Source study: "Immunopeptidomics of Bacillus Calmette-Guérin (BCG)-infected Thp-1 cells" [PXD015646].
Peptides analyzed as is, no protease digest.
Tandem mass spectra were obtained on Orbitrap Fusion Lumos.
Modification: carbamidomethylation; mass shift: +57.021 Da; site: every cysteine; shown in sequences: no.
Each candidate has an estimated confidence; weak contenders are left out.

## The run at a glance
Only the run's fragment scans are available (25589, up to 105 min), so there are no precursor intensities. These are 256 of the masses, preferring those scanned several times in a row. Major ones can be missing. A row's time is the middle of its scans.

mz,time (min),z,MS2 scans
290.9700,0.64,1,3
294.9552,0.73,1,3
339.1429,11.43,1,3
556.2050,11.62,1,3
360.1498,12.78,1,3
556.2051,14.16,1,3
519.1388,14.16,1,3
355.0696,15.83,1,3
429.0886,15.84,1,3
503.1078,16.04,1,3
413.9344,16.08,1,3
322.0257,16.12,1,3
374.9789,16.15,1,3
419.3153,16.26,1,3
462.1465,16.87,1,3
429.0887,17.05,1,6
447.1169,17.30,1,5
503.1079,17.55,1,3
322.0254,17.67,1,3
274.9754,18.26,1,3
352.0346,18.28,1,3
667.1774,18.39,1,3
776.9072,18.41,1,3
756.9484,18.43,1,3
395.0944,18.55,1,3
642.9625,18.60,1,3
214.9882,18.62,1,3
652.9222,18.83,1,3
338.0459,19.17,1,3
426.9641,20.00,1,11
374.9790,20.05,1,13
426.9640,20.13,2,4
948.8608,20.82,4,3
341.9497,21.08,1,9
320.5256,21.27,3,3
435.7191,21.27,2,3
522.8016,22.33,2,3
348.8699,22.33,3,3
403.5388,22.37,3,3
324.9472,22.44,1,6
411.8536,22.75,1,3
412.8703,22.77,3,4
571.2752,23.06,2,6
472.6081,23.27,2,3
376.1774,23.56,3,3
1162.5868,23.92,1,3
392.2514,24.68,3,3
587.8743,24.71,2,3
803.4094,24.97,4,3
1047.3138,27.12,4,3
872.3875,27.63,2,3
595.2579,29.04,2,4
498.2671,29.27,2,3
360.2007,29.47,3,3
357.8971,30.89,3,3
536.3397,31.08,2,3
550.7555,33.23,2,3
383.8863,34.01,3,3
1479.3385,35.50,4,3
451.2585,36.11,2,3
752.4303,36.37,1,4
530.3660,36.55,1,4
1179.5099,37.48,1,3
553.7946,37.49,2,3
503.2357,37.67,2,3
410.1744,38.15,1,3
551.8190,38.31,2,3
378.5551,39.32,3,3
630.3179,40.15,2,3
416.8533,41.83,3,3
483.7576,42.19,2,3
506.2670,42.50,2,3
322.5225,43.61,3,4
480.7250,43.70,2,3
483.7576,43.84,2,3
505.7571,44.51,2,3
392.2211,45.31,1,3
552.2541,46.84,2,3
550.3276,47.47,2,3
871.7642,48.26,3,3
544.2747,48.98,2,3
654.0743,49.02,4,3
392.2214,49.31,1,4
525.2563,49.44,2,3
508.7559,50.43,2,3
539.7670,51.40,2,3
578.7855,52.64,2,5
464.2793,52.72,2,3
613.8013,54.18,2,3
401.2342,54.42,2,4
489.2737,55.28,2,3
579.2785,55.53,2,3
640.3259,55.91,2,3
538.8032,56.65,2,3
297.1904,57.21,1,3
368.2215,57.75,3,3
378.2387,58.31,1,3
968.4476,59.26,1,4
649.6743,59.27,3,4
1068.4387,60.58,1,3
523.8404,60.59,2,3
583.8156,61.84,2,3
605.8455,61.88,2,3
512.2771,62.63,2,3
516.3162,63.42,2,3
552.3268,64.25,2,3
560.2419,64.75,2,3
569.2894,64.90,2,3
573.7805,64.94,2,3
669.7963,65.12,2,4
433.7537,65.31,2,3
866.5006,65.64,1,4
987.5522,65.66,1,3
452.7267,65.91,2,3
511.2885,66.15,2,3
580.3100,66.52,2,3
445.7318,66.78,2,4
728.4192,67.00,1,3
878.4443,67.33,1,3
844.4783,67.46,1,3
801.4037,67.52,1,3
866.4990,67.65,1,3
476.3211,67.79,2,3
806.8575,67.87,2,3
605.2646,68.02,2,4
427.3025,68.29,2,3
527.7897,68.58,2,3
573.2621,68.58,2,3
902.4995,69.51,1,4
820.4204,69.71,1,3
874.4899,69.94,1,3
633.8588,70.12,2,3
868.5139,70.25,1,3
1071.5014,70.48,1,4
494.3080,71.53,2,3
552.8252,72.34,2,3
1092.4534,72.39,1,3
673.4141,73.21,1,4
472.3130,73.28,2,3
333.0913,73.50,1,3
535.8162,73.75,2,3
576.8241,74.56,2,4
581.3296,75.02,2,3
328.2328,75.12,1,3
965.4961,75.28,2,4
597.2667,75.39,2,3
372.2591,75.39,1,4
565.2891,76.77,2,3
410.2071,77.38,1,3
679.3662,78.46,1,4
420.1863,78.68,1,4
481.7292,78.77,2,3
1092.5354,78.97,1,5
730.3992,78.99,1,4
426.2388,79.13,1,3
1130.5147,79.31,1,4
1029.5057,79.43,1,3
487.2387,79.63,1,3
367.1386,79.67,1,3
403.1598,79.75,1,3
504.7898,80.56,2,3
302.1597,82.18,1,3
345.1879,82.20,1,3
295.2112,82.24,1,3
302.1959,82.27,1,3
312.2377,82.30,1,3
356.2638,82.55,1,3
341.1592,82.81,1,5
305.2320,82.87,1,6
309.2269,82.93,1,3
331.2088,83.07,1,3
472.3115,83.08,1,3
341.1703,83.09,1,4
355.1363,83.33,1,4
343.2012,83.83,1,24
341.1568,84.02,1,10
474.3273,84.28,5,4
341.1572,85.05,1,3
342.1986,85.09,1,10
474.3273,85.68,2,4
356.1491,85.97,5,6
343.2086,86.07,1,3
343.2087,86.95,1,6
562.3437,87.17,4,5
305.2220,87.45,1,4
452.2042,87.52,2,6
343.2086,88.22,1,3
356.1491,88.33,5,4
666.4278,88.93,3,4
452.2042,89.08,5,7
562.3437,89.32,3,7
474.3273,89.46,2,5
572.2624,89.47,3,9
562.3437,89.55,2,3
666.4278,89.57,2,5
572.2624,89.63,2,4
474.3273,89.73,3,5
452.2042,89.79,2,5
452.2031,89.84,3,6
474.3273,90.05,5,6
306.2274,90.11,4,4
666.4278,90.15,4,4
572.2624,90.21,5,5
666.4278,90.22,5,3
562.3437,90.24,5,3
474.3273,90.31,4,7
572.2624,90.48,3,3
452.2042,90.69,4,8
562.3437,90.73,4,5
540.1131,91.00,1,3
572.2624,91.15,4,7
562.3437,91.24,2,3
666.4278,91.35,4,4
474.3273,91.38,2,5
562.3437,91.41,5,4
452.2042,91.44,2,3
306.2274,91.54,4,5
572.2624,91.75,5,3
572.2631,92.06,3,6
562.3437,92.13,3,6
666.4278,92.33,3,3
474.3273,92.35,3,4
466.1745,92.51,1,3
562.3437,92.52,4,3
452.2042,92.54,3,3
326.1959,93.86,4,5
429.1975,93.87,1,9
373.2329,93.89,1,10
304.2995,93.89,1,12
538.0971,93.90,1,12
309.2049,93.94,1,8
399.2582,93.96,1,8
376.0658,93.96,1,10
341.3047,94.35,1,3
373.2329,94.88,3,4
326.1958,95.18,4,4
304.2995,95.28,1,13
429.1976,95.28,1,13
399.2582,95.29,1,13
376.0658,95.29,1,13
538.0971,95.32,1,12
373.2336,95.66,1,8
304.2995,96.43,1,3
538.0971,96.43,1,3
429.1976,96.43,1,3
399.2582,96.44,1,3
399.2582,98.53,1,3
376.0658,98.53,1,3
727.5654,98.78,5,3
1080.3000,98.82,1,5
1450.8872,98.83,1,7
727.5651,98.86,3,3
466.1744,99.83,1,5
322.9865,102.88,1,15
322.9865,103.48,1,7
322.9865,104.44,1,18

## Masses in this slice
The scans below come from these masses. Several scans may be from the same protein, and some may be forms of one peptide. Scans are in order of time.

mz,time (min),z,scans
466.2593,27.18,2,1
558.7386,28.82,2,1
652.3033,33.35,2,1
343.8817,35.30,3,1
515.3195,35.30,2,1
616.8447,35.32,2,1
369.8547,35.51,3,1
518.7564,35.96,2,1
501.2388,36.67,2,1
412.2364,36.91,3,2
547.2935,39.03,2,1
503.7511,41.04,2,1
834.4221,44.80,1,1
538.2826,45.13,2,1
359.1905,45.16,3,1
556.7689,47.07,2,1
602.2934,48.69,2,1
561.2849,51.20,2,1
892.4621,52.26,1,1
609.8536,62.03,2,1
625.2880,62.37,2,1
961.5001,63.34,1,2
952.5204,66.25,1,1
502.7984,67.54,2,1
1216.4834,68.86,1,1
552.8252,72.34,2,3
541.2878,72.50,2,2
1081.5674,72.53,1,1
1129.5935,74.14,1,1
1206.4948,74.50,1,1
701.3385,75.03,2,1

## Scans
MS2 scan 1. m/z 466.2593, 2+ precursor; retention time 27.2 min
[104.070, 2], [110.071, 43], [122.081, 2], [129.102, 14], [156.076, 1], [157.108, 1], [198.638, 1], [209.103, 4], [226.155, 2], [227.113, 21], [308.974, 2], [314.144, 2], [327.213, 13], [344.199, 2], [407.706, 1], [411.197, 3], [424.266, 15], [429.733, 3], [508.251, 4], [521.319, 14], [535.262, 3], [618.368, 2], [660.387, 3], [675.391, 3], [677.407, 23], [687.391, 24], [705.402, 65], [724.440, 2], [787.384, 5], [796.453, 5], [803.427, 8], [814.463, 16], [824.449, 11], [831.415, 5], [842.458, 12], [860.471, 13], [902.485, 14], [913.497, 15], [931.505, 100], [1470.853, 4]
Marked peaks: immonium H at 110.071 | y2-H2O at 209.103 | y2 at 227.113 | y3 at 314.144 | b3 at 327.213 | b7-H2O++ at 344.199 | y4 at 411.197 | b4 at 424.266 | y5 at 508.251 | b5 at 521.319 | b6 at 618.368 | a7 at 677.407 | b7-H2O at 687.391 | b7 at 705.402 | a8 at 814.463 | b8-H2O at 824.449 | b8 at 842.458 | precursor at 931.505
Potential peptides: {"RLGPPPSHA": "almost certain, 99%"}
Source protein: PWWP domain-containing DNA repair factor 3A (PWWP3A, Q2TAK8, Homo sapiens)

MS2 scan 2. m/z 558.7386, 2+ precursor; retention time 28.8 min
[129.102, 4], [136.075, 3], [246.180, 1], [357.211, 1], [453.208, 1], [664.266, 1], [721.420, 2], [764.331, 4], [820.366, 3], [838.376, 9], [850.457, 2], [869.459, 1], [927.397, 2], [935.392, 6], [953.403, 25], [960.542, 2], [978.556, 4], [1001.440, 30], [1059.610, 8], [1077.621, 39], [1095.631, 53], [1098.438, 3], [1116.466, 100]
Marked peaks: immonium Y at 136.075 | y3 at 453.208 | b6 at 664.266 | y6-NH3 at 764.331 | b7 at 820.366 | y7-NH3 at 927.397 | b8 at 935.392 | y8 at 1001.440 | precursor at 1116.466
Potential peptides: {"DGYGRDRDY": "almost certain, 99%"}
Source protein: RNA-binding motif protein, X chromosome (RBMX, P38159, Homo sapiens) (or a close relative)

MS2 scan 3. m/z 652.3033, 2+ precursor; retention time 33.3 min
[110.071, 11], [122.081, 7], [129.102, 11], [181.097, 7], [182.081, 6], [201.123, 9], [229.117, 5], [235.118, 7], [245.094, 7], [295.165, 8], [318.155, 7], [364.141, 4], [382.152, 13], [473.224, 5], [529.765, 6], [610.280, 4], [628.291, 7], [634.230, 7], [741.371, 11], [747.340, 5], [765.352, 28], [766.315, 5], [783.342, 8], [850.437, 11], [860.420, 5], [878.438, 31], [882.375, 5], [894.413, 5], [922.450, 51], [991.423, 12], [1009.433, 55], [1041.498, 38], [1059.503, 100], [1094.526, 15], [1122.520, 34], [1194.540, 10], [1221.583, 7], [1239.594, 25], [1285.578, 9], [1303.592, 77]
Marked peaks: immonium H at 110.071 | b2-CH4SO at 181.097 | y1 at 182.081 | int(DL-CO) at 201.123 | int(DL) at 229.117 | int(PH) at 235.118 | b2 at 245.094 | y2 at 295.165 | b3-CH4SO at 318.155 | b3-H2O at 364.141 | b3 at 382.152 | int(PETGKD) at 628.291 | b7 at 766.315 | b8 at 894.413 | y8 at 922.450 | b9-H2O at 991.423 | b9 at 1009.433 | y9-H2O at 1041.498 | y9 at 1059.503 | a10 at 1094.526 | b10 at 1122.520 | precursor at 1303.592
Potential peptides: {"M[Oxidation]PHPETGKDLY": "almost certain, 99%"}
Source protein: Bifunctional 3'-phosphoadenosine 5'-phosphosulfate synthase 1 (PAPSS1, O43252, Homo sapiens)

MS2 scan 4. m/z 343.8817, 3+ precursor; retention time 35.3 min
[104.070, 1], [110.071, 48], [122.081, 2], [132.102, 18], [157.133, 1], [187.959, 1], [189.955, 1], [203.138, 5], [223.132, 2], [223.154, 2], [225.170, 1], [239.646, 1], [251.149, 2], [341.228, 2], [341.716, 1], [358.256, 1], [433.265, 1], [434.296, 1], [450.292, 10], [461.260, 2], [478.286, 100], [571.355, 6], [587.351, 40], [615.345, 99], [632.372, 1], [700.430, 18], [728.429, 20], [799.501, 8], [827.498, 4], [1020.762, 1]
Marked peaks: immonium H at 110.071 | y1 at 132.102 | y2 at 203.138 | int(HL-CO) at 223.154 | b4++ at 239.646 | int(HL) at 251.149 | b3 at 341.228 | a4 at 450.292 | b4-NH3 at 461.260 | b4 at 478.286 | a5 at 587.351 | b5 at 615.345 | a6 at 700.430 | b6 at 728.429 | a7 at 799.501 | b7 at 827.498
Potential peptides: {"RLAHHLVAL": "almost certain, 99%"}
Source protein: DNA replication licensing factor MCM4 (MCM4, P33991, Homo sapiens)

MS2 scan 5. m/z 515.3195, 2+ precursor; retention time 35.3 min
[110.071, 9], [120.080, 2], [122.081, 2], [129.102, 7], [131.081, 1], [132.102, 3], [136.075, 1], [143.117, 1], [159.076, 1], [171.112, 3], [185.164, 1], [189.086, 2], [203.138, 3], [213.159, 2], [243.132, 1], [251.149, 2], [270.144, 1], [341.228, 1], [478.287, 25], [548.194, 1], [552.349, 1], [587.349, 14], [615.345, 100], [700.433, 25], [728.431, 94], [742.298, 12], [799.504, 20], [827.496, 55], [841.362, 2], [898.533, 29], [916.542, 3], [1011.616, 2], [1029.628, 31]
The same neutral mass as scan 4, in a different charge state and at about the same time. Shared peaks include that scan's b3, b4, b5, b6, b7, y1 and y2.
Marked peaks: immonium H at 110.071 | y1 at 132.102 | int(VA-CO) at 143.117 | int(VA) at 171.112 | int(LV-CO) at 185.164 | y2 at 203.138 | int(LV) at 213.159 | int(HL) at 251.149 | b3 at 341.228 | b4 at 478.287 | y5 at 552.349 | a5 at 587.349 | b5 at 615.345 | a6 at 700.433 | b6 at 728.431 | a7 at 799.504 | b7 at 827.496 | b8 at 898.533 | precursor at 1029.628
Potential peptides: {"RLAHHLVAL": "almost certain, 99%"}
Source protein: DNA replication licensing factor MCM4 (MCM4, P33991, Homo sapiens)

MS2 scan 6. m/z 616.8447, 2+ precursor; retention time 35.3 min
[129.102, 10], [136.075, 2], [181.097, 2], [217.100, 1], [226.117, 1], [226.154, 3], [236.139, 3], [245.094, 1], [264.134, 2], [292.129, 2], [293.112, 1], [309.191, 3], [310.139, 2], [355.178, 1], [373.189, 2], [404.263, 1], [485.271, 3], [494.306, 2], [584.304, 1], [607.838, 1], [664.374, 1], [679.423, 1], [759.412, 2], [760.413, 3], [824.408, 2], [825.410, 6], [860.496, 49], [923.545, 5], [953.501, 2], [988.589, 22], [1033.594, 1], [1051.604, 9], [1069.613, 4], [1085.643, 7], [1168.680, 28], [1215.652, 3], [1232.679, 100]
Marked peaks: immonium Y at 136.075 | b2-CH4SO at 181.097 | a2 at 217.100 | b2 at 245.094 | y2-H2O at 292.129 | y2-NH3 at 293.112 | b3-CH4SO at 309.191 | y2 at 310.139 | b3-H2O at 355.178 | b3 at 373.189 | precursor-H2O++ at 607.838 | y5 at 664.374 | int(PVRVVQ) at 679.423 | y7 at 860.496 | b8 at 923.545 | y8 at 988.589 | b9-H2O at 1033.594 | b9 at 1051.604 | y9 at 1085.643 | precursor at 1232.679
Potential peptides: {"M[Oxidation]PKPVRVVQY": "almost certain, 99%"}
Source protein: Actin-related protein 10 (ACTR10, Q9NZ32, Homo sapiens)

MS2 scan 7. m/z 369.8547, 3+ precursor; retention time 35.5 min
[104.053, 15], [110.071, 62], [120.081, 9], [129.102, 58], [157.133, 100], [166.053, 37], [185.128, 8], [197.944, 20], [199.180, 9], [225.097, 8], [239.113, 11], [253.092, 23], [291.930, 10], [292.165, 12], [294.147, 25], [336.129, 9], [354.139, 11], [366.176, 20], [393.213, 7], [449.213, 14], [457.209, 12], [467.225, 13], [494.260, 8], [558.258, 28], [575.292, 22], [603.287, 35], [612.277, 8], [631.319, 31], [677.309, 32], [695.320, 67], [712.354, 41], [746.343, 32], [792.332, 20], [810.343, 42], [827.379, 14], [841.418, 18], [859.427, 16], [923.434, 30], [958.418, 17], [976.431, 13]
Marked peaks: immonium M at 104.053 | immonium H at 110.071 | a2 at 157.133 | y1 at 166.053 | b2 at 185.128 | int(DH-CO) at 225.097 | int(HT) at 239.113 | int(DH) at 253.092 | int(YK) at 292.165 | y2 at 294.147 | int(DHT-H2O) at 336.129 | int(DHT) at 354.139 | int(LDH) at 366.176 | y3-CH4SO at 393.213 | y3 at 457.209 | int(LDHT) at 467.225 | y4-CH4SO at 494.260 | y4 at 558.258 | y5-CH4SO at 631.319 | y5-H2O at 677.309 | y5 at 695.320 | y6-CH4SO at 746.343 | y6-H2O at 792.332 | y6 at 810.343 | y7-CH4SO at 859.427 | y7 at 923.434
Potential peptides: {"AILDHTYKM[Oxidation]": "almost certain, 99%"}
Source protein: Actin-like protein 6A (ACTL6A, O96019, Homo sapiens)

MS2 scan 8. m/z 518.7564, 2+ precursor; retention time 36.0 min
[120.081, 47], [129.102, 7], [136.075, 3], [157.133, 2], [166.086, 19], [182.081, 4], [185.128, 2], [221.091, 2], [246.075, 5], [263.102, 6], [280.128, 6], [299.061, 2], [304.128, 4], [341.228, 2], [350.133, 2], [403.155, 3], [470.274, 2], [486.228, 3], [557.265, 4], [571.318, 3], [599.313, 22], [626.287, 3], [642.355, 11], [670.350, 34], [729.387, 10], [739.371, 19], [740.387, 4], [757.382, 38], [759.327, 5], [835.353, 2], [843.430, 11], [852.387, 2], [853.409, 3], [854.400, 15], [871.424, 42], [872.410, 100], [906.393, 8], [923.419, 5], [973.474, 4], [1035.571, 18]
Marked peaks: immonium F at 120.081 | a2 at 157.133 | y1 at 166.086 | b2 at 185.128 | y2-NH3 at 263.102 | y2 at 280.128 | b3 at 341.228 | y3-NH3 at 350.133 | b4 at 470.274 | int(AREE) at 486.228 | a5 at 571.318 | b5 at 599.313 | a6 at 642.355 | b6 at 670.350 | a7 at 729.387 | b7-H2O at 739.371 | b7 at 757.382 | y7-NH3 at 835.353 | a8 at 843.430 | y7 at 852.387 | b8-H2O at 853.409 | b8-NH3 at 854.400 | b8 at 871.424 | y8-NH3 at 906.393 | y8 at 923.419
Potential peptides: {"IAREEASNF": "almost certain, 99%"}
Source protein: Proteasome subunit alpha type-3 (PSMA3, P25788, Homo sapiens)

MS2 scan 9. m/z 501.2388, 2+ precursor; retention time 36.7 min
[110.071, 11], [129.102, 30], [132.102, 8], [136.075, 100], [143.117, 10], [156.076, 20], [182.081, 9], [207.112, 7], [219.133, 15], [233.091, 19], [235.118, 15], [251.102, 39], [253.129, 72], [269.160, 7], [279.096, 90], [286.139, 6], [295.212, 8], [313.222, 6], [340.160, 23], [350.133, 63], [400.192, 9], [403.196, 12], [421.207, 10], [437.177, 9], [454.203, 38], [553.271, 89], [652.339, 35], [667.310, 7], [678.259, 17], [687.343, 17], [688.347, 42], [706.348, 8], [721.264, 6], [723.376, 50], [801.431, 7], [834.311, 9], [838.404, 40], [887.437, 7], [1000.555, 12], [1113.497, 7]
Marked peaks: immonium H at 110.071 | immonium Y at 136.075 | y1 at 156.076 | y2-H2O at 235.118 | a2 at 251.102 | y2 at 253.129 | b2 at 279.096 | int(DAV) at 286.139 | y3 at 340.160 | b3 at 350.133 | y4-NH3 at 437.177 | y4 at 454.203 | y5 at 553.271 | y6 at 652.339 | y7-NH3 at 706.348 | y7 at 723.376 | y8 at 838.404
Potential peptides: {"YDAVVNSPH": "almost certain, 99%"}
Source protein: Solute carrier family 25 member 32 (SLC25A32, Q9H2D1, Homo sapiens)

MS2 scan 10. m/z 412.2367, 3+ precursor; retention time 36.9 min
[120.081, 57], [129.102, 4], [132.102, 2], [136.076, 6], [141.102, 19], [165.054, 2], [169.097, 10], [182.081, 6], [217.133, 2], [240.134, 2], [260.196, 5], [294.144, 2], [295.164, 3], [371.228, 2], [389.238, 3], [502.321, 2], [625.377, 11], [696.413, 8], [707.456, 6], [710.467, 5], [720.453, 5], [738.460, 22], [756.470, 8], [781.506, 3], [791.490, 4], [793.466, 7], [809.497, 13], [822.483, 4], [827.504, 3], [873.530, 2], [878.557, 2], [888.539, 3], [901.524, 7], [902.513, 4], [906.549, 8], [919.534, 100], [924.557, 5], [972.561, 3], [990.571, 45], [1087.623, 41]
Marked peaks: immonium F at 120.081 | immonium Y at 136.076 | int(PA-CO) at 141.102 | int(PA) at 169.097 | y1 at 182.081 | a2 at 217.133 | y2 at 295.164 | int(PDRKK) at 625.377 | y5 at 707.456 | int(PDRKKL) at 738.460 | y6 at 822.483 | y7-H2O at 901.524 | y7-NH3 at 902.513 | y7 at 919.534 | y8-H2O at 972.561 | y8 at 990.571 | y9 at 1087.623
Potential peptides: {"FPAPDRKKLY": "almost certain, 99%"}
Source protein: Protein strawberry notch homolog 1 (SBNO1, A3KN83, Homo sapiens)

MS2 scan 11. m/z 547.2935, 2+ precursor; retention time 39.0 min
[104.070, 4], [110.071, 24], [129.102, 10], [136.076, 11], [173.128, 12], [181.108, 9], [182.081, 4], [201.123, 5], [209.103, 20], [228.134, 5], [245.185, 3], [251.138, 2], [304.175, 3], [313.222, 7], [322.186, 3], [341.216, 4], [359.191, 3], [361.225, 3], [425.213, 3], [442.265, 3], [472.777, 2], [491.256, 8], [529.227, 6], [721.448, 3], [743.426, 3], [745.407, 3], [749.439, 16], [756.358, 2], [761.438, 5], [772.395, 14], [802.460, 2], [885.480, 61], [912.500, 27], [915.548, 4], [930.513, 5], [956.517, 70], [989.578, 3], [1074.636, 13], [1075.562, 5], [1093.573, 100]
Marked peaks: immonium H at 110.071 | immonium Y at 136.076 | int(SL-CO) at 173.128 | a2 at 181.108 | y1 at 182.081 | int(SL) at 201.123 | b2 at 209.103 | b3-H2O at 304.175 | b3 at 322.186 | a7 at 721.448 | b7 at 749.439 | y6 at 772.395 | y7 at 885.480 | b8 at 912.500 | y8 at 956.517 | precursor at 1093.573
Potential peptides: {"HAIARSLYY": "almost certain, 99%"}
Source protein: Calcitonin gene-related peptide type 1 receptor (CALCRL, Q16602, Homo sapiens)

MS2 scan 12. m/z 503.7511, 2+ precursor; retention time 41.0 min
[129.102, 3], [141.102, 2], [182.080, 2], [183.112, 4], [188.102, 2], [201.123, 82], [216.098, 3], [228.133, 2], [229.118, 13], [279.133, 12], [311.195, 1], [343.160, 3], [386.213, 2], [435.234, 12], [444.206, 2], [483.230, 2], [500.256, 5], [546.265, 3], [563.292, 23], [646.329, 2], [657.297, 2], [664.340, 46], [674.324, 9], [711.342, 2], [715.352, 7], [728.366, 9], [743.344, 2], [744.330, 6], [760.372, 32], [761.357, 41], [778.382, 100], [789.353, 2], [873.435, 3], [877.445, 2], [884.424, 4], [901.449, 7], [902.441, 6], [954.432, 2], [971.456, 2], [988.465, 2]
Marked peaks: y1 at 182.080 | int(NT-CO) at 188.102 | a2 at 201.123 | int(NT) at 216.098 | int(LN) at 228.133 | b2 at 229.118 | y2 at 279.133 | b3 at 343.160 | int(TQR) at 386.213 | y3 at 435.234 | b4 at 444.206 | int(NTQR) at 500.256 | y4-NH3 at 546.265 | y4 at 563.292 | y5-H2O at 646.329 | y5 at 664.340 | b6-NH3 at 711.342 | b6 at 728.366 | y6-H2O at 760.372 | y6-NH3 at 761.357 | y6 at 778.382
Potential peptides: {"DLNTQRPY": "almost certain, 99%"}
Source protein: TYRO protein tyrosine kinase-binding protein (TYROBP, O43914, Homo sapiens)

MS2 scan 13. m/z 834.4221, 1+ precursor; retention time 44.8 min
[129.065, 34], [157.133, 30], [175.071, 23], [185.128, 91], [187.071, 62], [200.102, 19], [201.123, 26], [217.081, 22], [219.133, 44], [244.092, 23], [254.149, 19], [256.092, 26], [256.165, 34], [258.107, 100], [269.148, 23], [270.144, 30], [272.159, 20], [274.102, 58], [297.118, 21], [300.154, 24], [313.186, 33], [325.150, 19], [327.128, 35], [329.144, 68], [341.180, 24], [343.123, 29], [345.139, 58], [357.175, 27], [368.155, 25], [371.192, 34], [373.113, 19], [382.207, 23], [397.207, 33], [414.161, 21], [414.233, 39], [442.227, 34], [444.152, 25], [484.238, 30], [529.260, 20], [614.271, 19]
Marked peaks: a2 at 157.133 | b2 at 185.128 | int(AAG) at 200.102 | y2-H2O at 201.123 | y2 at 219.133 | int(GES-H2O) at 256.092 | b3 at 256.165 | int(AGE) at 258.107 | int(GES) at 274.102 | b4 at 313.186 | int(AAGE) at 329.144 | int(AGES) at 345.139 | a5 at 414.233 | b5 at 442.227 | b6 at 529.260
Potential peptides: {"LAAGESSSL": "almost certain, 99%"}
Source protein: CREB3 regulatory factor (CREBRF, Q8IUR6, Homo sapiens)

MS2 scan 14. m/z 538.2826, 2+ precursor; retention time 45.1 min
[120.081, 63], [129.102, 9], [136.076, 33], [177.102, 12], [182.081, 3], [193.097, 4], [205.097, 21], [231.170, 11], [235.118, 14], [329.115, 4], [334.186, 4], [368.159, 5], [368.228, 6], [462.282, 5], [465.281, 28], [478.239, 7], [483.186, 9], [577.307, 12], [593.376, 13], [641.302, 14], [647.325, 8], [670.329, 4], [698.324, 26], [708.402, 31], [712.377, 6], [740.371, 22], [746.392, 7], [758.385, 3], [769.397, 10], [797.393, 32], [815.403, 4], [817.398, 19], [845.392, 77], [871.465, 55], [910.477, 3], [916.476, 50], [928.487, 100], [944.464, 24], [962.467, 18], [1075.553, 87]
Marked peaks: immonium F at 120.081 | immonium Y at 136.076 | a2 at 177.102 | b2 at 205.097 | y2 at 231.170 | int(PH) at 235.118 | int(PHV) at 334.186 | b3 at 368.159 | y3 at 368.228 | int(KPHV) at 462.282 | y4 at 465.281 | int(DKPH) at 478.239 | b4 at 483.186 | y5 at 593.376 | y6 at 708.402 | a7 at 817.398 | b7 at 845.392 | y7 at 871.465 | y8-H2O at 910.477 | y8 at 928.487 | b8 at 944.464 | precursor at 1075.553
Potential peptides: {"FGYDKPHVL": "almost certain, 99%"}
Source protein: Interferon gamma receptor 1 (IFNGR1, P15260, Homo sapiens)

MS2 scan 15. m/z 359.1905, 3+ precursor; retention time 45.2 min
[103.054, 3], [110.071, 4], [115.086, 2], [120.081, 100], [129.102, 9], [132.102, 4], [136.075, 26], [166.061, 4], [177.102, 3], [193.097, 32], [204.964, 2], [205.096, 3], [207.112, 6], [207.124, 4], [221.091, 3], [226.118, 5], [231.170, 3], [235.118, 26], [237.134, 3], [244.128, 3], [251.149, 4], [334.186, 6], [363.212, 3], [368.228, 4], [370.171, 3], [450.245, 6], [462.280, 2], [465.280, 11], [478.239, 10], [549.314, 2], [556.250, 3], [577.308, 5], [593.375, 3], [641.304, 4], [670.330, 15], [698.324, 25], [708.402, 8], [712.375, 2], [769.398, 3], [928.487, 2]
Same neutral mass as scan 14, at another charge and at about the same time. Recurring here: scan 14's b2, y2, y3, y4, y5, y6 and y8.
Marked peaks: immonium H at 110.071 | immonium F at 120.081 | y1 at 132.102 | immonium Y at 136.075 | a2 at 177.102 | int(GY-CO) at 193.097 | b2 at 205.096 | int(PH-CO) at 207.124 | int(GY) at 221.091 | y2 at 231.170 | int(PH) at 235.118 | int(HV) at 237.134 | int(DK) at 244.128 | int(PHV) at 334.186 | int(KPH) at 363.212 | y3 at 368.228 | int(KPHV) at 462.280 | y4 at 465.280 | int(DKPH) at 478.239 | y5 at 593.375 | y6 at 708.402 | y8 at 928.487
Potential peptides: {"FGYDKPHVL": "almost certain, 99%"}
Source protein: Interferon gamma receptor 1 (IFNGR1, P15260, Homo sapiens)

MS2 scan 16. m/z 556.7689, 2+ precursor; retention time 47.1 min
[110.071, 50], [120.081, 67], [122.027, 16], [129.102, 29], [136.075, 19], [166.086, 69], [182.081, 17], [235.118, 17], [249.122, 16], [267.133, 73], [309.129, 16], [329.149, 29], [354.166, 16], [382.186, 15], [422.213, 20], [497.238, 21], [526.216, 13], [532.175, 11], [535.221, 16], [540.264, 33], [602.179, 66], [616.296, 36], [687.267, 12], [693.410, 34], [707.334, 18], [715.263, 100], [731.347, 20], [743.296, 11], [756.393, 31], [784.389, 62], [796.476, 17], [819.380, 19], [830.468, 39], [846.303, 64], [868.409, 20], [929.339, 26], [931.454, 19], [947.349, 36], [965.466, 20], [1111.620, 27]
Marked peaks: immonium H at 110.071 | immonium F at 120.081 | immonium Y at 136.075 | y1 at 182.081 | y2 at 329.149 | b3 at 382.186 | y4 at 497.238 | b5 at 616.296 | y6 at 731.347 | a7 at 756.393 | b7 at 784.389 | y7 at 868.409 | b8 at 931.454 | y8 at 965.466
Potential peptides: {"FPHPHPAFY": "almost certain, 99%"}
Source protein: Iroquois-class homeodomain protein IRX-3 (IRX3, P78415, Homo sapiens)

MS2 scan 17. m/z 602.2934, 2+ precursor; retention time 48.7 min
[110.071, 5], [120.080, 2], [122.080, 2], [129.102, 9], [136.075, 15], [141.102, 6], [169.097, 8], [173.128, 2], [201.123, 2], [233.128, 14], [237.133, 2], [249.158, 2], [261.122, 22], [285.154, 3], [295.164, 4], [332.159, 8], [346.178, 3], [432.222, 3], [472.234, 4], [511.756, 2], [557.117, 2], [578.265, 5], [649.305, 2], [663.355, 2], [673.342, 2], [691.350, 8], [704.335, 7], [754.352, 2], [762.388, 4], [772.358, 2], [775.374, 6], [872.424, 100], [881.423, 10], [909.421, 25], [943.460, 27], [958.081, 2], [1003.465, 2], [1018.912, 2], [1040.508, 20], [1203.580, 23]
Marked peaks: immonium H at 110.071 | immonium Y at 136.075 | int(PA-CO) at 141.102 | int(PA) at 169.097 | a2 at 233.128 | b2 at 261.122 | y2 at 295.164 | b3 at 332.159 | y3 at 432.222 | y9++ at 472.234 | b10++ at 511.756 | int(PAGNTH) at 578.265 | y6 at 704.335 | b8-H2O at 754.352 | b8 at 772.358 | y7 at 775.374 | y8 at 872.424 | a9 at 881.423 | b9 at 909.421 | y9 at 943.460 | y10 at 1040.508 | precursor at 1203.580
Potential peptides: {"YPAPAGNTHLY": "almost certain, 99%"}
Source protein: Ciliogenesis and planar polarity effector 1 (CPLANE1, Q9H799, Homo sapiens)

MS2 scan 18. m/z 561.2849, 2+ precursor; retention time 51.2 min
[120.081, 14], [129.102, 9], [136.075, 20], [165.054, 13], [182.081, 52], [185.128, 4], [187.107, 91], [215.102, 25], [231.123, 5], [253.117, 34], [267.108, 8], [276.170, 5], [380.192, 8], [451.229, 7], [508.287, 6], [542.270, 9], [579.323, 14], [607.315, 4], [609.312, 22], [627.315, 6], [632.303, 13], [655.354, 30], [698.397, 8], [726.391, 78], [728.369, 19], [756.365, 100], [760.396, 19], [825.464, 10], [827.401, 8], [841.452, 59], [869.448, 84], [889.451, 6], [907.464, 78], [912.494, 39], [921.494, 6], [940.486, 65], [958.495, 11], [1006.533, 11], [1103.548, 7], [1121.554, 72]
Marked peaks: immonium F at 120.081 | immonium Y at 136.075 | y1 at 182.081 | int(LA) at 185.128 | a2 at 187.107 | b2 at 215.102 | y2 at 253.117 | int(HE) at 267.108 | int(FK) at 276.170 | int(HEL) at 380.192 | int(HELA) at 451.229 | int(KHEL) at 508.287 | int(FKHE) at 542.270 | b5-H2O at 609.312 | y5 at 632.303 | a6 at 728.369 | b6 at 756.365 | y6 at 760.396 | a7 at 841.452 | b7 at 869.448 | y7-H2O at 889.451 | y7 at 907.464 | a8 at 912.494 | b8 at 940.486 | y8 at 1006.533 | precursor at 1121.554
Potential peptides: {"DVFKHELAY": "almost certain, 99%"}
Source protein: SMC5-SMC6 complex localization factor protein 1 (SLF1, Q9BQI6, Homo sapiens)

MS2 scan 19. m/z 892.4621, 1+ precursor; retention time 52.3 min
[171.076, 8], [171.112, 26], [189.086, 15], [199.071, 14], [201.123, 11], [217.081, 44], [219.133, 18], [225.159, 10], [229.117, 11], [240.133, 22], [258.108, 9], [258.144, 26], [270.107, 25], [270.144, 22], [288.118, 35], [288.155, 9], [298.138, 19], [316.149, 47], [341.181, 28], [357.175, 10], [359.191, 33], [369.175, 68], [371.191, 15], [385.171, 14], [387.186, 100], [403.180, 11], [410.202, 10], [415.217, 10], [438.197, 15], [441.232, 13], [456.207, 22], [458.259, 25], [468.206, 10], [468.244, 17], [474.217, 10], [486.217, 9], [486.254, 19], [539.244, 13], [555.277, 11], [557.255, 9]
Marked peaks: b2 at 171.112 | y2-H2O at 201.123 | y2 at 219.133 | b3 at 258.144 | int(ASE-H2O) at 270.107 | int(VST-H2O) at 270.144 | int(ASE) at 288.118 | int(VST) at 288.155 | int(SEV-H2O) at 298.138 | int(SEV) at 316.149 | a4 at 359.191 | b4-H2O at 369.175 | b4 at 387.186 | int(SEVS) at 403.180 | a5 at 458.259 | b5-H2O at 468.244 | b5 at 486.254 | b6-H2O at 555.277
Potential peptides: {"VASEVSTSL": "highly likely, 90%", "TDVLGSTSL": "less likely, 5%"}
The fragments do not clearly separate these candidates.
Source protein: Protein SON (SON, P18583, Homo sapiens)

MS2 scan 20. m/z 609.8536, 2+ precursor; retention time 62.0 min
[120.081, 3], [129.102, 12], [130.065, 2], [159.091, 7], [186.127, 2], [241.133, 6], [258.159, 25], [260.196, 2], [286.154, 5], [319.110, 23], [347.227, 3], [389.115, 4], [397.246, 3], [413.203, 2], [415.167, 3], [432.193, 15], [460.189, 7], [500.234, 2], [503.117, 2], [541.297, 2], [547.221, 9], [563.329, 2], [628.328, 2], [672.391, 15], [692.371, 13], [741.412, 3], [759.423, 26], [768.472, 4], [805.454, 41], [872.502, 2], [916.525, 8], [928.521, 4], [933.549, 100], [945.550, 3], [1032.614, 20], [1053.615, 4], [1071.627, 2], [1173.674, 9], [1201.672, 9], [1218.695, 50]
Marked peaks: immonium F at 120.081 | immonium W at 159.091 | a2 at 258.159 | b2 at 286.154 | y4 at 563.329 | y5 at 692.371 | y6 at 805.454 | y7-NH3 at 916.525 | y7 at 933.549 | y8 at 1032.614 | b8 at 1053.615 | precursor at 1218.695
Potential peptides: {"WVKLERIQF": "almost certain, 99%"}
Source protein: Cytoplasmic dynein 1 heavy chain 1 (DYNC1H1, Q14204, Homo sapiens)

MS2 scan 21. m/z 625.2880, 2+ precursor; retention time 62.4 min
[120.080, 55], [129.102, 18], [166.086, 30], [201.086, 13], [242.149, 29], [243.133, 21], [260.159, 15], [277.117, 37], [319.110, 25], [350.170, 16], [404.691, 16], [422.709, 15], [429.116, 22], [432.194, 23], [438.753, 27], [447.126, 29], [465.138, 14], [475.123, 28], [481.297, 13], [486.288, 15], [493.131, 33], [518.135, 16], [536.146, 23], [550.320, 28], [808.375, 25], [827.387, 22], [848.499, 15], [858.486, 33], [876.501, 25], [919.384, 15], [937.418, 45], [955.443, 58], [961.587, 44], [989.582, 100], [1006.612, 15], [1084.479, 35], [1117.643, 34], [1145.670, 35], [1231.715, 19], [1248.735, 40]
Marked peaks: immonium F at 120.080 | y1 at 166.086 | y2-H2O at 277.117 | b7 at 827.387 | b8-H2O at 937.418 | b8 at 955.443 | b9 at 1084.479
Potential peptides: {"FPMNHSLQEF": "highly likely, 90%"}
Source protein: Phosphatidylinositol 3,4,5-trisphosphate-dependent Rac exchanger 1 protein (PREX1, Q8TCU6, Homo sapiens)

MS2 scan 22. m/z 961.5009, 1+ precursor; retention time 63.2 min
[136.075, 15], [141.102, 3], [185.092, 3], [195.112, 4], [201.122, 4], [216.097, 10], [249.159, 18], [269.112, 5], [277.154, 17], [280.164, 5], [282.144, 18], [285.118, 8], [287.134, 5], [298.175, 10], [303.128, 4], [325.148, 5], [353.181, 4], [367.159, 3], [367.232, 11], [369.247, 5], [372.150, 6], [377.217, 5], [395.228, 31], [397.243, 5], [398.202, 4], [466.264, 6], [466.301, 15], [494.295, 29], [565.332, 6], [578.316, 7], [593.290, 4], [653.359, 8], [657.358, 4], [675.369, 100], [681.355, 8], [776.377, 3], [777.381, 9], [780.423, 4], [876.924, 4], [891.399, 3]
Marked peaks: immonium Y at 136.075 | b2 at 216.097 | int(PSL-H2O) at 280.164 | int(PPS) at 282.144 | b3 at 287.134 | int(PSL) at 298.175 | int(APPS) at 353.181 | b4-NH3 at 367.159 | int(PPSL) at 395.228 | int(PSLV) at 397.243 | int(PPSLV) at 494.295 | y5 at 578.316 | a7 at 653.359 | y6-H2O at 657.358 | y6 at 675.369 | b7 at 681.355 | b8 at 780.423
Potential peptides: {"SQAPPSLVY": "almost certain, 98%"}
Source protein: Protein capicua homolog (CIC, Q96RK0, Homo sapiens)

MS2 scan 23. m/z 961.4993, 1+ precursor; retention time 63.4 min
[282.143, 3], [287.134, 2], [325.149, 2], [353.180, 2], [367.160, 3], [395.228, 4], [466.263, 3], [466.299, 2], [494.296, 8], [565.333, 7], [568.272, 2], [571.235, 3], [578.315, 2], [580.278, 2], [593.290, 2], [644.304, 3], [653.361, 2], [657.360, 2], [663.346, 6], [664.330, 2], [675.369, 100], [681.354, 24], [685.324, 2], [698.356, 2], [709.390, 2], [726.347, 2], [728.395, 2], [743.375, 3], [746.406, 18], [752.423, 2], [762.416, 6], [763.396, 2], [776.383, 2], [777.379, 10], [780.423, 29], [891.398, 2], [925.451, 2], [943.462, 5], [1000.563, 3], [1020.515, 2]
The same precursor as scan 22 and at about the same time. Recurring here: scan 22's b3, b7, b8, y5 and y6.
Marked peaks: int(PPS) at 282.143 | b3 at 287.134 | int(APPS) at 353.180 | b4-NH3 at 367.160 | int(PPSL) at 395.228 | int(PPSLV) at 494.296 | b6 at 568.272 | y5 at 578.315 | a7 at 653.361 | y6-H2O at 657.360 | b7-H2O at 663.346 | b7-NH3 at 664.330 | y6 at 675.369 | b7 at 681.354 | y7-H2O at 728.395 | y7 at 746.406 | a8 at 752.423 | b8-H2O at 762.416 | b8-NH3 at 763.396 | b8 at 780.423
Potential peptides: {"SQAPPSLVY": "almost certain, 99%"}
Source protein: Protein capicua homolog (CIC, Q96RK0, Homo sapiens)

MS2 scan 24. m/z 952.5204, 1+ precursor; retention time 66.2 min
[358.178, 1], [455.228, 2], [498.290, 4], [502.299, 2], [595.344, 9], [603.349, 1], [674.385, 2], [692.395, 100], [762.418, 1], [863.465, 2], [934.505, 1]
Marked peaks: b3 at 358.178 | b4 at 455.228 | y5 at 498.290 | int(PPPPL) at 502.299 | y6 at 595.344 | int(PPPPLT) at 603.349 | y7-H2O at 674.385 | y7 at 692.395 | b7 at 762.418 | b8 at 863.465 | precursor-H2O at 934.505
Potential peptides: {"M[Oxidation]LPPPPLTA": "almost certain, 99%"}
Source protein: DNA ligase 1 (LIG1, P18858, Homo sapiens)

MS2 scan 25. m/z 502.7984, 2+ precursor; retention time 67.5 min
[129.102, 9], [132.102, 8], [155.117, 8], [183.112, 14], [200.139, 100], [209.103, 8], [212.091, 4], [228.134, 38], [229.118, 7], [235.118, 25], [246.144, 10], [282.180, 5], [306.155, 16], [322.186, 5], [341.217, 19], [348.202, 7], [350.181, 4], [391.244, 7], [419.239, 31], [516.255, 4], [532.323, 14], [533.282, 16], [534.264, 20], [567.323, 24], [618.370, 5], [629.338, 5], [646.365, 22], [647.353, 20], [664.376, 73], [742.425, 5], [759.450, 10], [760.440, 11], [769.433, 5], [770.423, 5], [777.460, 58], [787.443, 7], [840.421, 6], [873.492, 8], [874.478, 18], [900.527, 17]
Marked peaks: y1 at 132.102 | a2 at 200.139 | int(HA) at 209.103 | b2 at 228.134 | y2-NH3 at 229.118 | int(PH) at 235.118 | y2 at 246.144 | int(PHA) at 306.155 | int(HAI) at 322.186 | b3 at 341.217 | int(LPH) at 348.202 | int(LPHA) at 419.239 | int(PHAIN) at 533.282 | y5 at 567.323 | a6 at 618.370 | b6-NH3 at 629.338 | b6 at 646.365 | y6-NH3 at 647.353 | y6 at 664.376 | b7-NH3 at 742.425 | b7 at 759.450 | y7-NH3 at 760.440 | y7 at 777.460 | b8 at 873.492
Potential peptides: {"NLLPHAINL": "almost certain, 99%"}
Source protein: Proto-oncogene vav (VAV1, P15498, Homo sapiens)

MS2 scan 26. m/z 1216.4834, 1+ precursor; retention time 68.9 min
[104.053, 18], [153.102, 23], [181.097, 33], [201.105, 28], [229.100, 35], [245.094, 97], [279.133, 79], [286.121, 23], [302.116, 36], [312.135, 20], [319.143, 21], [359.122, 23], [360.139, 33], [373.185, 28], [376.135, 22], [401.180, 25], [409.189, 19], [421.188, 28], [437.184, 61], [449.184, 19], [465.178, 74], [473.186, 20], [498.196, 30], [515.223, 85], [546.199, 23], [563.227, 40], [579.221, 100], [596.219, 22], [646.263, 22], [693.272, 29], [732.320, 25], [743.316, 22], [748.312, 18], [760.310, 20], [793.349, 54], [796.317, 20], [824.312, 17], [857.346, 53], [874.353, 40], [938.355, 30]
Marked peaks: immonium M at 104.053 | a2 at 201.105 | b2 at 229.100 | y2 at 279.133 | int(PM[Oxidation]G) at 302.116 | b3 at 360.139 | int(MPM[Oxidation]) at 376.135 | int(PM[Oxidation]GY) at 465.178 | int(PMPM[Oxidation]) at 473.186 | int(PM[Oxidation]GYN) at 579.221 | int(PMPM[Oxidation]GY) at 693.272 | b7-CH4SO at 760.310 | y7-CH4SO at 793.349 | a7 at 796.317 | b7 at 824.312 | y7 at 857.346 | b8-CH4SO at 874.353 | b8 at 938.355
Potential peptides: {"MPMPM[Oxidation]GYNPY": "highly likely, 85%", "MPM[Oxidation]PMGYNPY": "less likely, 10%"}
The doubt is over which residue is modified.
Source protein: Programmed cell death 6-interacting protein (PDCD6IP, Q8WUM4, Homo sapiens)

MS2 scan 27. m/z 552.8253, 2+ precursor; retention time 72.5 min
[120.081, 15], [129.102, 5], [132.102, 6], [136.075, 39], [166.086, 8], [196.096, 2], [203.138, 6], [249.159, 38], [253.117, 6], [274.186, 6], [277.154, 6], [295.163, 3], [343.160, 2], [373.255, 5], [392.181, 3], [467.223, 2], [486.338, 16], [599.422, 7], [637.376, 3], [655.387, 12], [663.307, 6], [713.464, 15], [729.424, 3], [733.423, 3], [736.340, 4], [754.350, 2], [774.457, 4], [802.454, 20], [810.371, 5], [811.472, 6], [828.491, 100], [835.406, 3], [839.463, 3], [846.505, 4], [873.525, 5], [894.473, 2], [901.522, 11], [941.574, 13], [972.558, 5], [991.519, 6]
Marked peaks: immonium Y at 136.075 | a2 at 249.159 | y2 at 274.186 | b2 at 277.154 | int(IDN) at 343.160 | y3 at 373.255 | b3 at 392.181 | y4 at 486.338 | y5 at 599.422 | y6 at 713.464 | y7-NH3 at 811.472 | y7 at 828.491 | y8 at 941.574
Potential peptides: {"YIDNLLVRV": "almost certain, 99%"}
Source protein: Rab11 family-interacting protein 1 (RAB11FIP1, Q6WKZ4, Homo sapiens) (or a close relative)

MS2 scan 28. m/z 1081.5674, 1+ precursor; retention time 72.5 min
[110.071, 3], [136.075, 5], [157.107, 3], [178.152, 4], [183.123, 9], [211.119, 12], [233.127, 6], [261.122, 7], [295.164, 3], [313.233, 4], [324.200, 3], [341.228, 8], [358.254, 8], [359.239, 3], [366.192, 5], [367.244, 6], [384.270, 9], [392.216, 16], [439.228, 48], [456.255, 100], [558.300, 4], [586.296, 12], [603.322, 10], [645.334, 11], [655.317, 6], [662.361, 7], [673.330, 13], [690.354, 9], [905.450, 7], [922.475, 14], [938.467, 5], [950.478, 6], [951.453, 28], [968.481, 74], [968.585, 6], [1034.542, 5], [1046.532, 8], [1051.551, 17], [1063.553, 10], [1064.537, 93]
Marked peaks: immonium Y at 136.075 | int(PY-CO) at 233.127 | int(PY) at 261.122 | y2 at 295.164 | a3 at 313.233 | b3 at 341.228 | y3 at 392.216 | b4-NH3 at 439.228 | b4 at 456.255 | b5-NH3 at 586.296 | b5 at 603.322 | a6 at 662.361 | b6-NH3 at 673.330 | b6 at 690.354 | a8 at 922.475 | b8 at 950.478 | precursor-H2O at 1063.553 | precursor-NH3 at 1064.537
Potential peptides: {"RAIDFSPYL": "almost certain, 99%"}
Source protein: CCAAT/enhancer-binding protein beta (CEBPB, P17676, Homo sapiens)

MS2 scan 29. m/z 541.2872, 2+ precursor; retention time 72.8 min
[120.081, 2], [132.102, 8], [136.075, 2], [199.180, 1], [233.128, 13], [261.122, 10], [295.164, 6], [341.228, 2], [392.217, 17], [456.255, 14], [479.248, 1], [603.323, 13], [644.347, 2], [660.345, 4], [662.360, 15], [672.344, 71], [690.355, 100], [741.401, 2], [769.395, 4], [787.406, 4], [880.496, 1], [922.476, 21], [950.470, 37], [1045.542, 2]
Same neutral mass as scan 28, at another charge and at about the same time. The peaks in common include scan 28's b3, b4, b5, b6, b8, y2 and y3.
Marked peaks: immonium F at 120.081 | y1 at 132.102 | immonium Y at 136.075 | int(PY-CO) at 233.128 | int(PY) at 261.122 | y2 at 295.164 | b3 at 341.228 | y3 at 392.217 | b4 at 456.255 | y4 at 479.248 | b5 at 603.323 | a6 at 662.360 | b6-H2O at 672.344 | b6 at 690.355 | b7-H2O at 769.395 | b7 at 787.406 | a8 at 922.476 | b8 at 950.470
Potential peptides: {"RAIDFSPYL": "almost certain, 99%"}
Source protein: CCAAT/enhancer-binding protein beta (CEBPB, P17676, Homo sapiens)

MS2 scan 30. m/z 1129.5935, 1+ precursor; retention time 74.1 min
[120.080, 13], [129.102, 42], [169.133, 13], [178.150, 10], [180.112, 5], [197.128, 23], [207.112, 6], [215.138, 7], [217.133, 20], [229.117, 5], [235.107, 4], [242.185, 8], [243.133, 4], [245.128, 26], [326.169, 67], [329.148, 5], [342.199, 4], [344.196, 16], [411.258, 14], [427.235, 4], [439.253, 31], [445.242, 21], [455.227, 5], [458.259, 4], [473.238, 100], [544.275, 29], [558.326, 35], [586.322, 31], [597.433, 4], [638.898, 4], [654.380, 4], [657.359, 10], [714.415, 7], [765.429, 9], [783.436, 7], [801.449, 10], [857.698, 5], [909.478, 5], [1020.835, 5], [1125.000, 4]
Marked peaks: immonium F at 120.080 | int(PV-CO) at 169.133 | int(PV) at 197.128 | int(SF-CO) at 207.112 | int(EI-CO) at 215.138 | a2 at 217.133 | int(VE) at 229.117 | int(SF) at 235.107 | int(IK) at 242.185 | int(EI) at 243.133 | b2 at 245.128 | int(PVE) at 326.169 | y2 at 329.148 | int(VEI) at 342.199 | b3 at 344.196 | int(PVEI) at 439.253 | a4 at 445.242 | b4-H2O at 455.227 | int(EIKS) at 458.259 | b4 at 473.238 | y4 at 544.275 | a5 at 558.326 | b5 at 586.322 | int(PVEIKS) at 654.380 | y5 at 657.359 | b6 at 714.415 | b7-H2O at 783.436 | b7 at 801.449
Potential peptides: {"FPVEIKSFY": "almost certain, 99%"}
Source protein: Asparagine--tRNA ligase, cytoplasmic (NARS1, O43776, Homo sapiens)

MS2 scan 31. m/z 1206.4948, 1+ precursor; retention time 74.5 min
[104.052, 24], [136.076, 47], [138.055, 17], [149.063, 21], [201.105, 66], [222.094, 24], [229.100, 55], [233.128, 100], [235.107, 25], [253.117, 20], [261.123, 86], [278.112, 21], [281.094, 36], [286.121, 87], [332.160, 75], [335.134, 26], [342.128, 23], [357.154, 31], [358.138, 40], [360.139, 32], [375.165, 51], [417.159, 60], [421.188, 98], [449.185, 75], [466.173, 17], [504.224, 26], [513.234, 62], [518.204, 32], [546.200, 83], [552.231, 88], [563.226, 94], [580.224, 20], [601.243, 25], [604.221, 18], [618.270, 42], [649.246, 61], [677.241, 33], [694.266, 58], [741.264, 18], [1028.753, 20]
Marked peaks: immonium M at 104.052 | immonium Y at 136.076 | a2 at 201.105 | b2 at 229.100 | y2-H2O at 235.107 | y2 at 253.117 | int(PMG) at 286.121 | int(PYA) at 332.160 | int(GYN) at 335.134 | b3 at 360.139 | int(YNP) at 375.165 | b4 at 417.159 | int(PMGY) at 449.185 | int(MGYN) at 466.173 | y4 at 513.234 | a5 at 552.231 | int(PMGYN) at 563.226 | b5 at 580.224 | b6-NH3 at 677.241 | b6 at 694.266
Potential peptides: {"MPMGYNPYAY": "almost certain, 99%"}
Source protein: Programmed cell death 6-interacting protein (PDCD6IP, Q8WUM4, Homo sapiens)

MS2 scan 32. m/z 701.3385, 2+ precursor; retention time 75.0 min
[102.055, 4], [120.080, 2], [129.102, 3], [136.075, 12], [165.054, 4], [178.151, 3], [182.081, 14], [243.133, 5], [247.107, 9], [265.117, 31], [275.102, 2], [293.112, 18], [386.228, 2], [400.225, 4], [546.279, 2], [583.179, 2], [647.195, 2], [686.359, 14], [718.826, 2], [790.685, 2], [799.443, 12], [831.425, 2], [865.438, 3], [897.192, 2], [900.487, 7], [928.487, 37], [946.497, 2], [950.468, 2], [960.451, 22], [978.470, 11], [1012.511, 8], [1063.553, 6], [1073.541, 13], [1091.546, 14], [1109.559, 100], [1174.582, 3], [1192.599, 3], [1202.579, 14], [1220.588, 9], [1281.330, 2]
Marked peaks: a1 at 102.055 | immonium F at 120.080 | immonium Y at 136.075 | y1 at 182.081 | int(EL) at 243.133 | a2 at 265.117 | b2-H2O at 275.102 | b2 at 293.112 | b9++ at 546.279 | int(PFRVGE) at 686.359 | y7 at 865.438 | a8 at 950.468 | b8-H2O at 960.451 | b8 at 978.470 | y8 at 1012.511 | a9 at 1063.553 | b9-H2O at 1073.541 | b9 at 1091.546 | y9 at 1109.559 | a10 at 1192.599 | b10-H2O at 1202.579 | b10 at 1220.588
Potential peptides: {"EYPFRVGELEY": "almost certain, 99%"}
Source protein: TPR and ankyrin repeat-containing protein 1 (TRANK1, O15050, Homo sapiens)

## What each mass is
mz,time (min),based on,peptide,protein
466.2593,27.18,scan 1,RLGPPPSHA,PWWP3A
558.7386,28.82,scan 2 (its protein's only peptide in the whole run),DGYGRDRDY,RBMX (or a close relative) (rests on one peptide)
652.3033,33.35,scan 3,M[Oxidation]PHPETGKDLY,PAPSS1
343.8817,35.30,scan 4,RLAHHLVAL,MCM4
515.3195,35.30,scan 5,RLAHHLVAL,MCM4
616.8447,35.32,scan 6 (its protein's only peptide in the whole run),M[Oxidation]PKPVRVVQY,ACTR10 (rests on one peptide)
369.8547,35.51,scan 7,AILDHTYKM[Oxidation],ACTL6A
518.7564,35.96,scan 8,IAREEASNF,PSMA3
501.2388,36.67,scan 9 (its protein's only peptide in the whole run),YDAVVNSPH,SLC25A32 (rests on one peptide)
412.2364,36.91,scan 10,FPAPDRKKLY,SBNO1
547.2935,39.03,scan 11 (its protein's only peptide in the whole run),HAIARSLYY,CALCRL (rests on one peptide)
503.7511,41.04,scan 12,DLNTQRPY,TYROBP
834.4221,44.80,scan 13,LAAGESSSL,CREBRF
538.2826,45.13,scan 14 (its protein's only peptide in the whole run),FGYDKPHVL,IFNGR1 (rests on one peptide)
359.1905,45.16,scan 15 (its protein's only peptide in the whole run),FGYDKPHVL,IFNGR1 (rests on one peptide)
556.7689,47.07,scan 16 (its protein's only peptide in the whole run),FPHPHPAFY,IRX3 (rests on one peptide)
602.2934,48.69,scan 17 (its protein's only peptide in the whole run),YPAPAGNTHLY,CPLANE1 (rests on one peptide)
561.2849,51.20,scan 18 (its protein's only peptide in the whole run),DVFKHELAY,SLF1 (rests on one peptide)
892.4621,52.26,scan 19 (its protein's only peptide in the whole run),VASEVSTSL,SON (rests on one peptide)
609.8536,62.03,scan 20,WVKLERIQF,DYNC1H1
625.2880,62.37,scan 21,FPMNHSLQEF,PREX1
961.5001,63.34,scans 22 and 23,SQAPPSLVY,CIC
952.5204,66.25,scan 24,M[Oxidation]LPPPPLTA,LIG1
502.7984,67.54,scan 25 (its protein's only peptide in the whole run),NLLPHAINL,VAV1 (rests on one peptide)
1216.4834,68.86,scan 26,MPMPM[Oxidation]GYNPY (site uncertain),PDCD6IP
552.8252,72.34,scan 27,YIDNLLVRV,RAB11FIP1 (or a close relative)
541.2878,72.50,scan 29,RAIDFSPYL,CEBPB
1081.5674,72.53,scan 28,RAIDFSPYL,CEBPB
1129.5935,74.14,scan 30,FPVEIKSFY,NARS1
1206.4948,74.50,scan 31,MPMGYNPYAY,PDCD6IP
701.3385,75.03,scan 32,EYPFRVGELEY,TRANK1

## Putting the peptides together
- Scans 26 and 31: 2 peptides of Programmed cell death 6-interacting protein (PDCD6IP, Q8WUM4, Homo sapiens). These scans cover residues 815-826 of its 868 residues.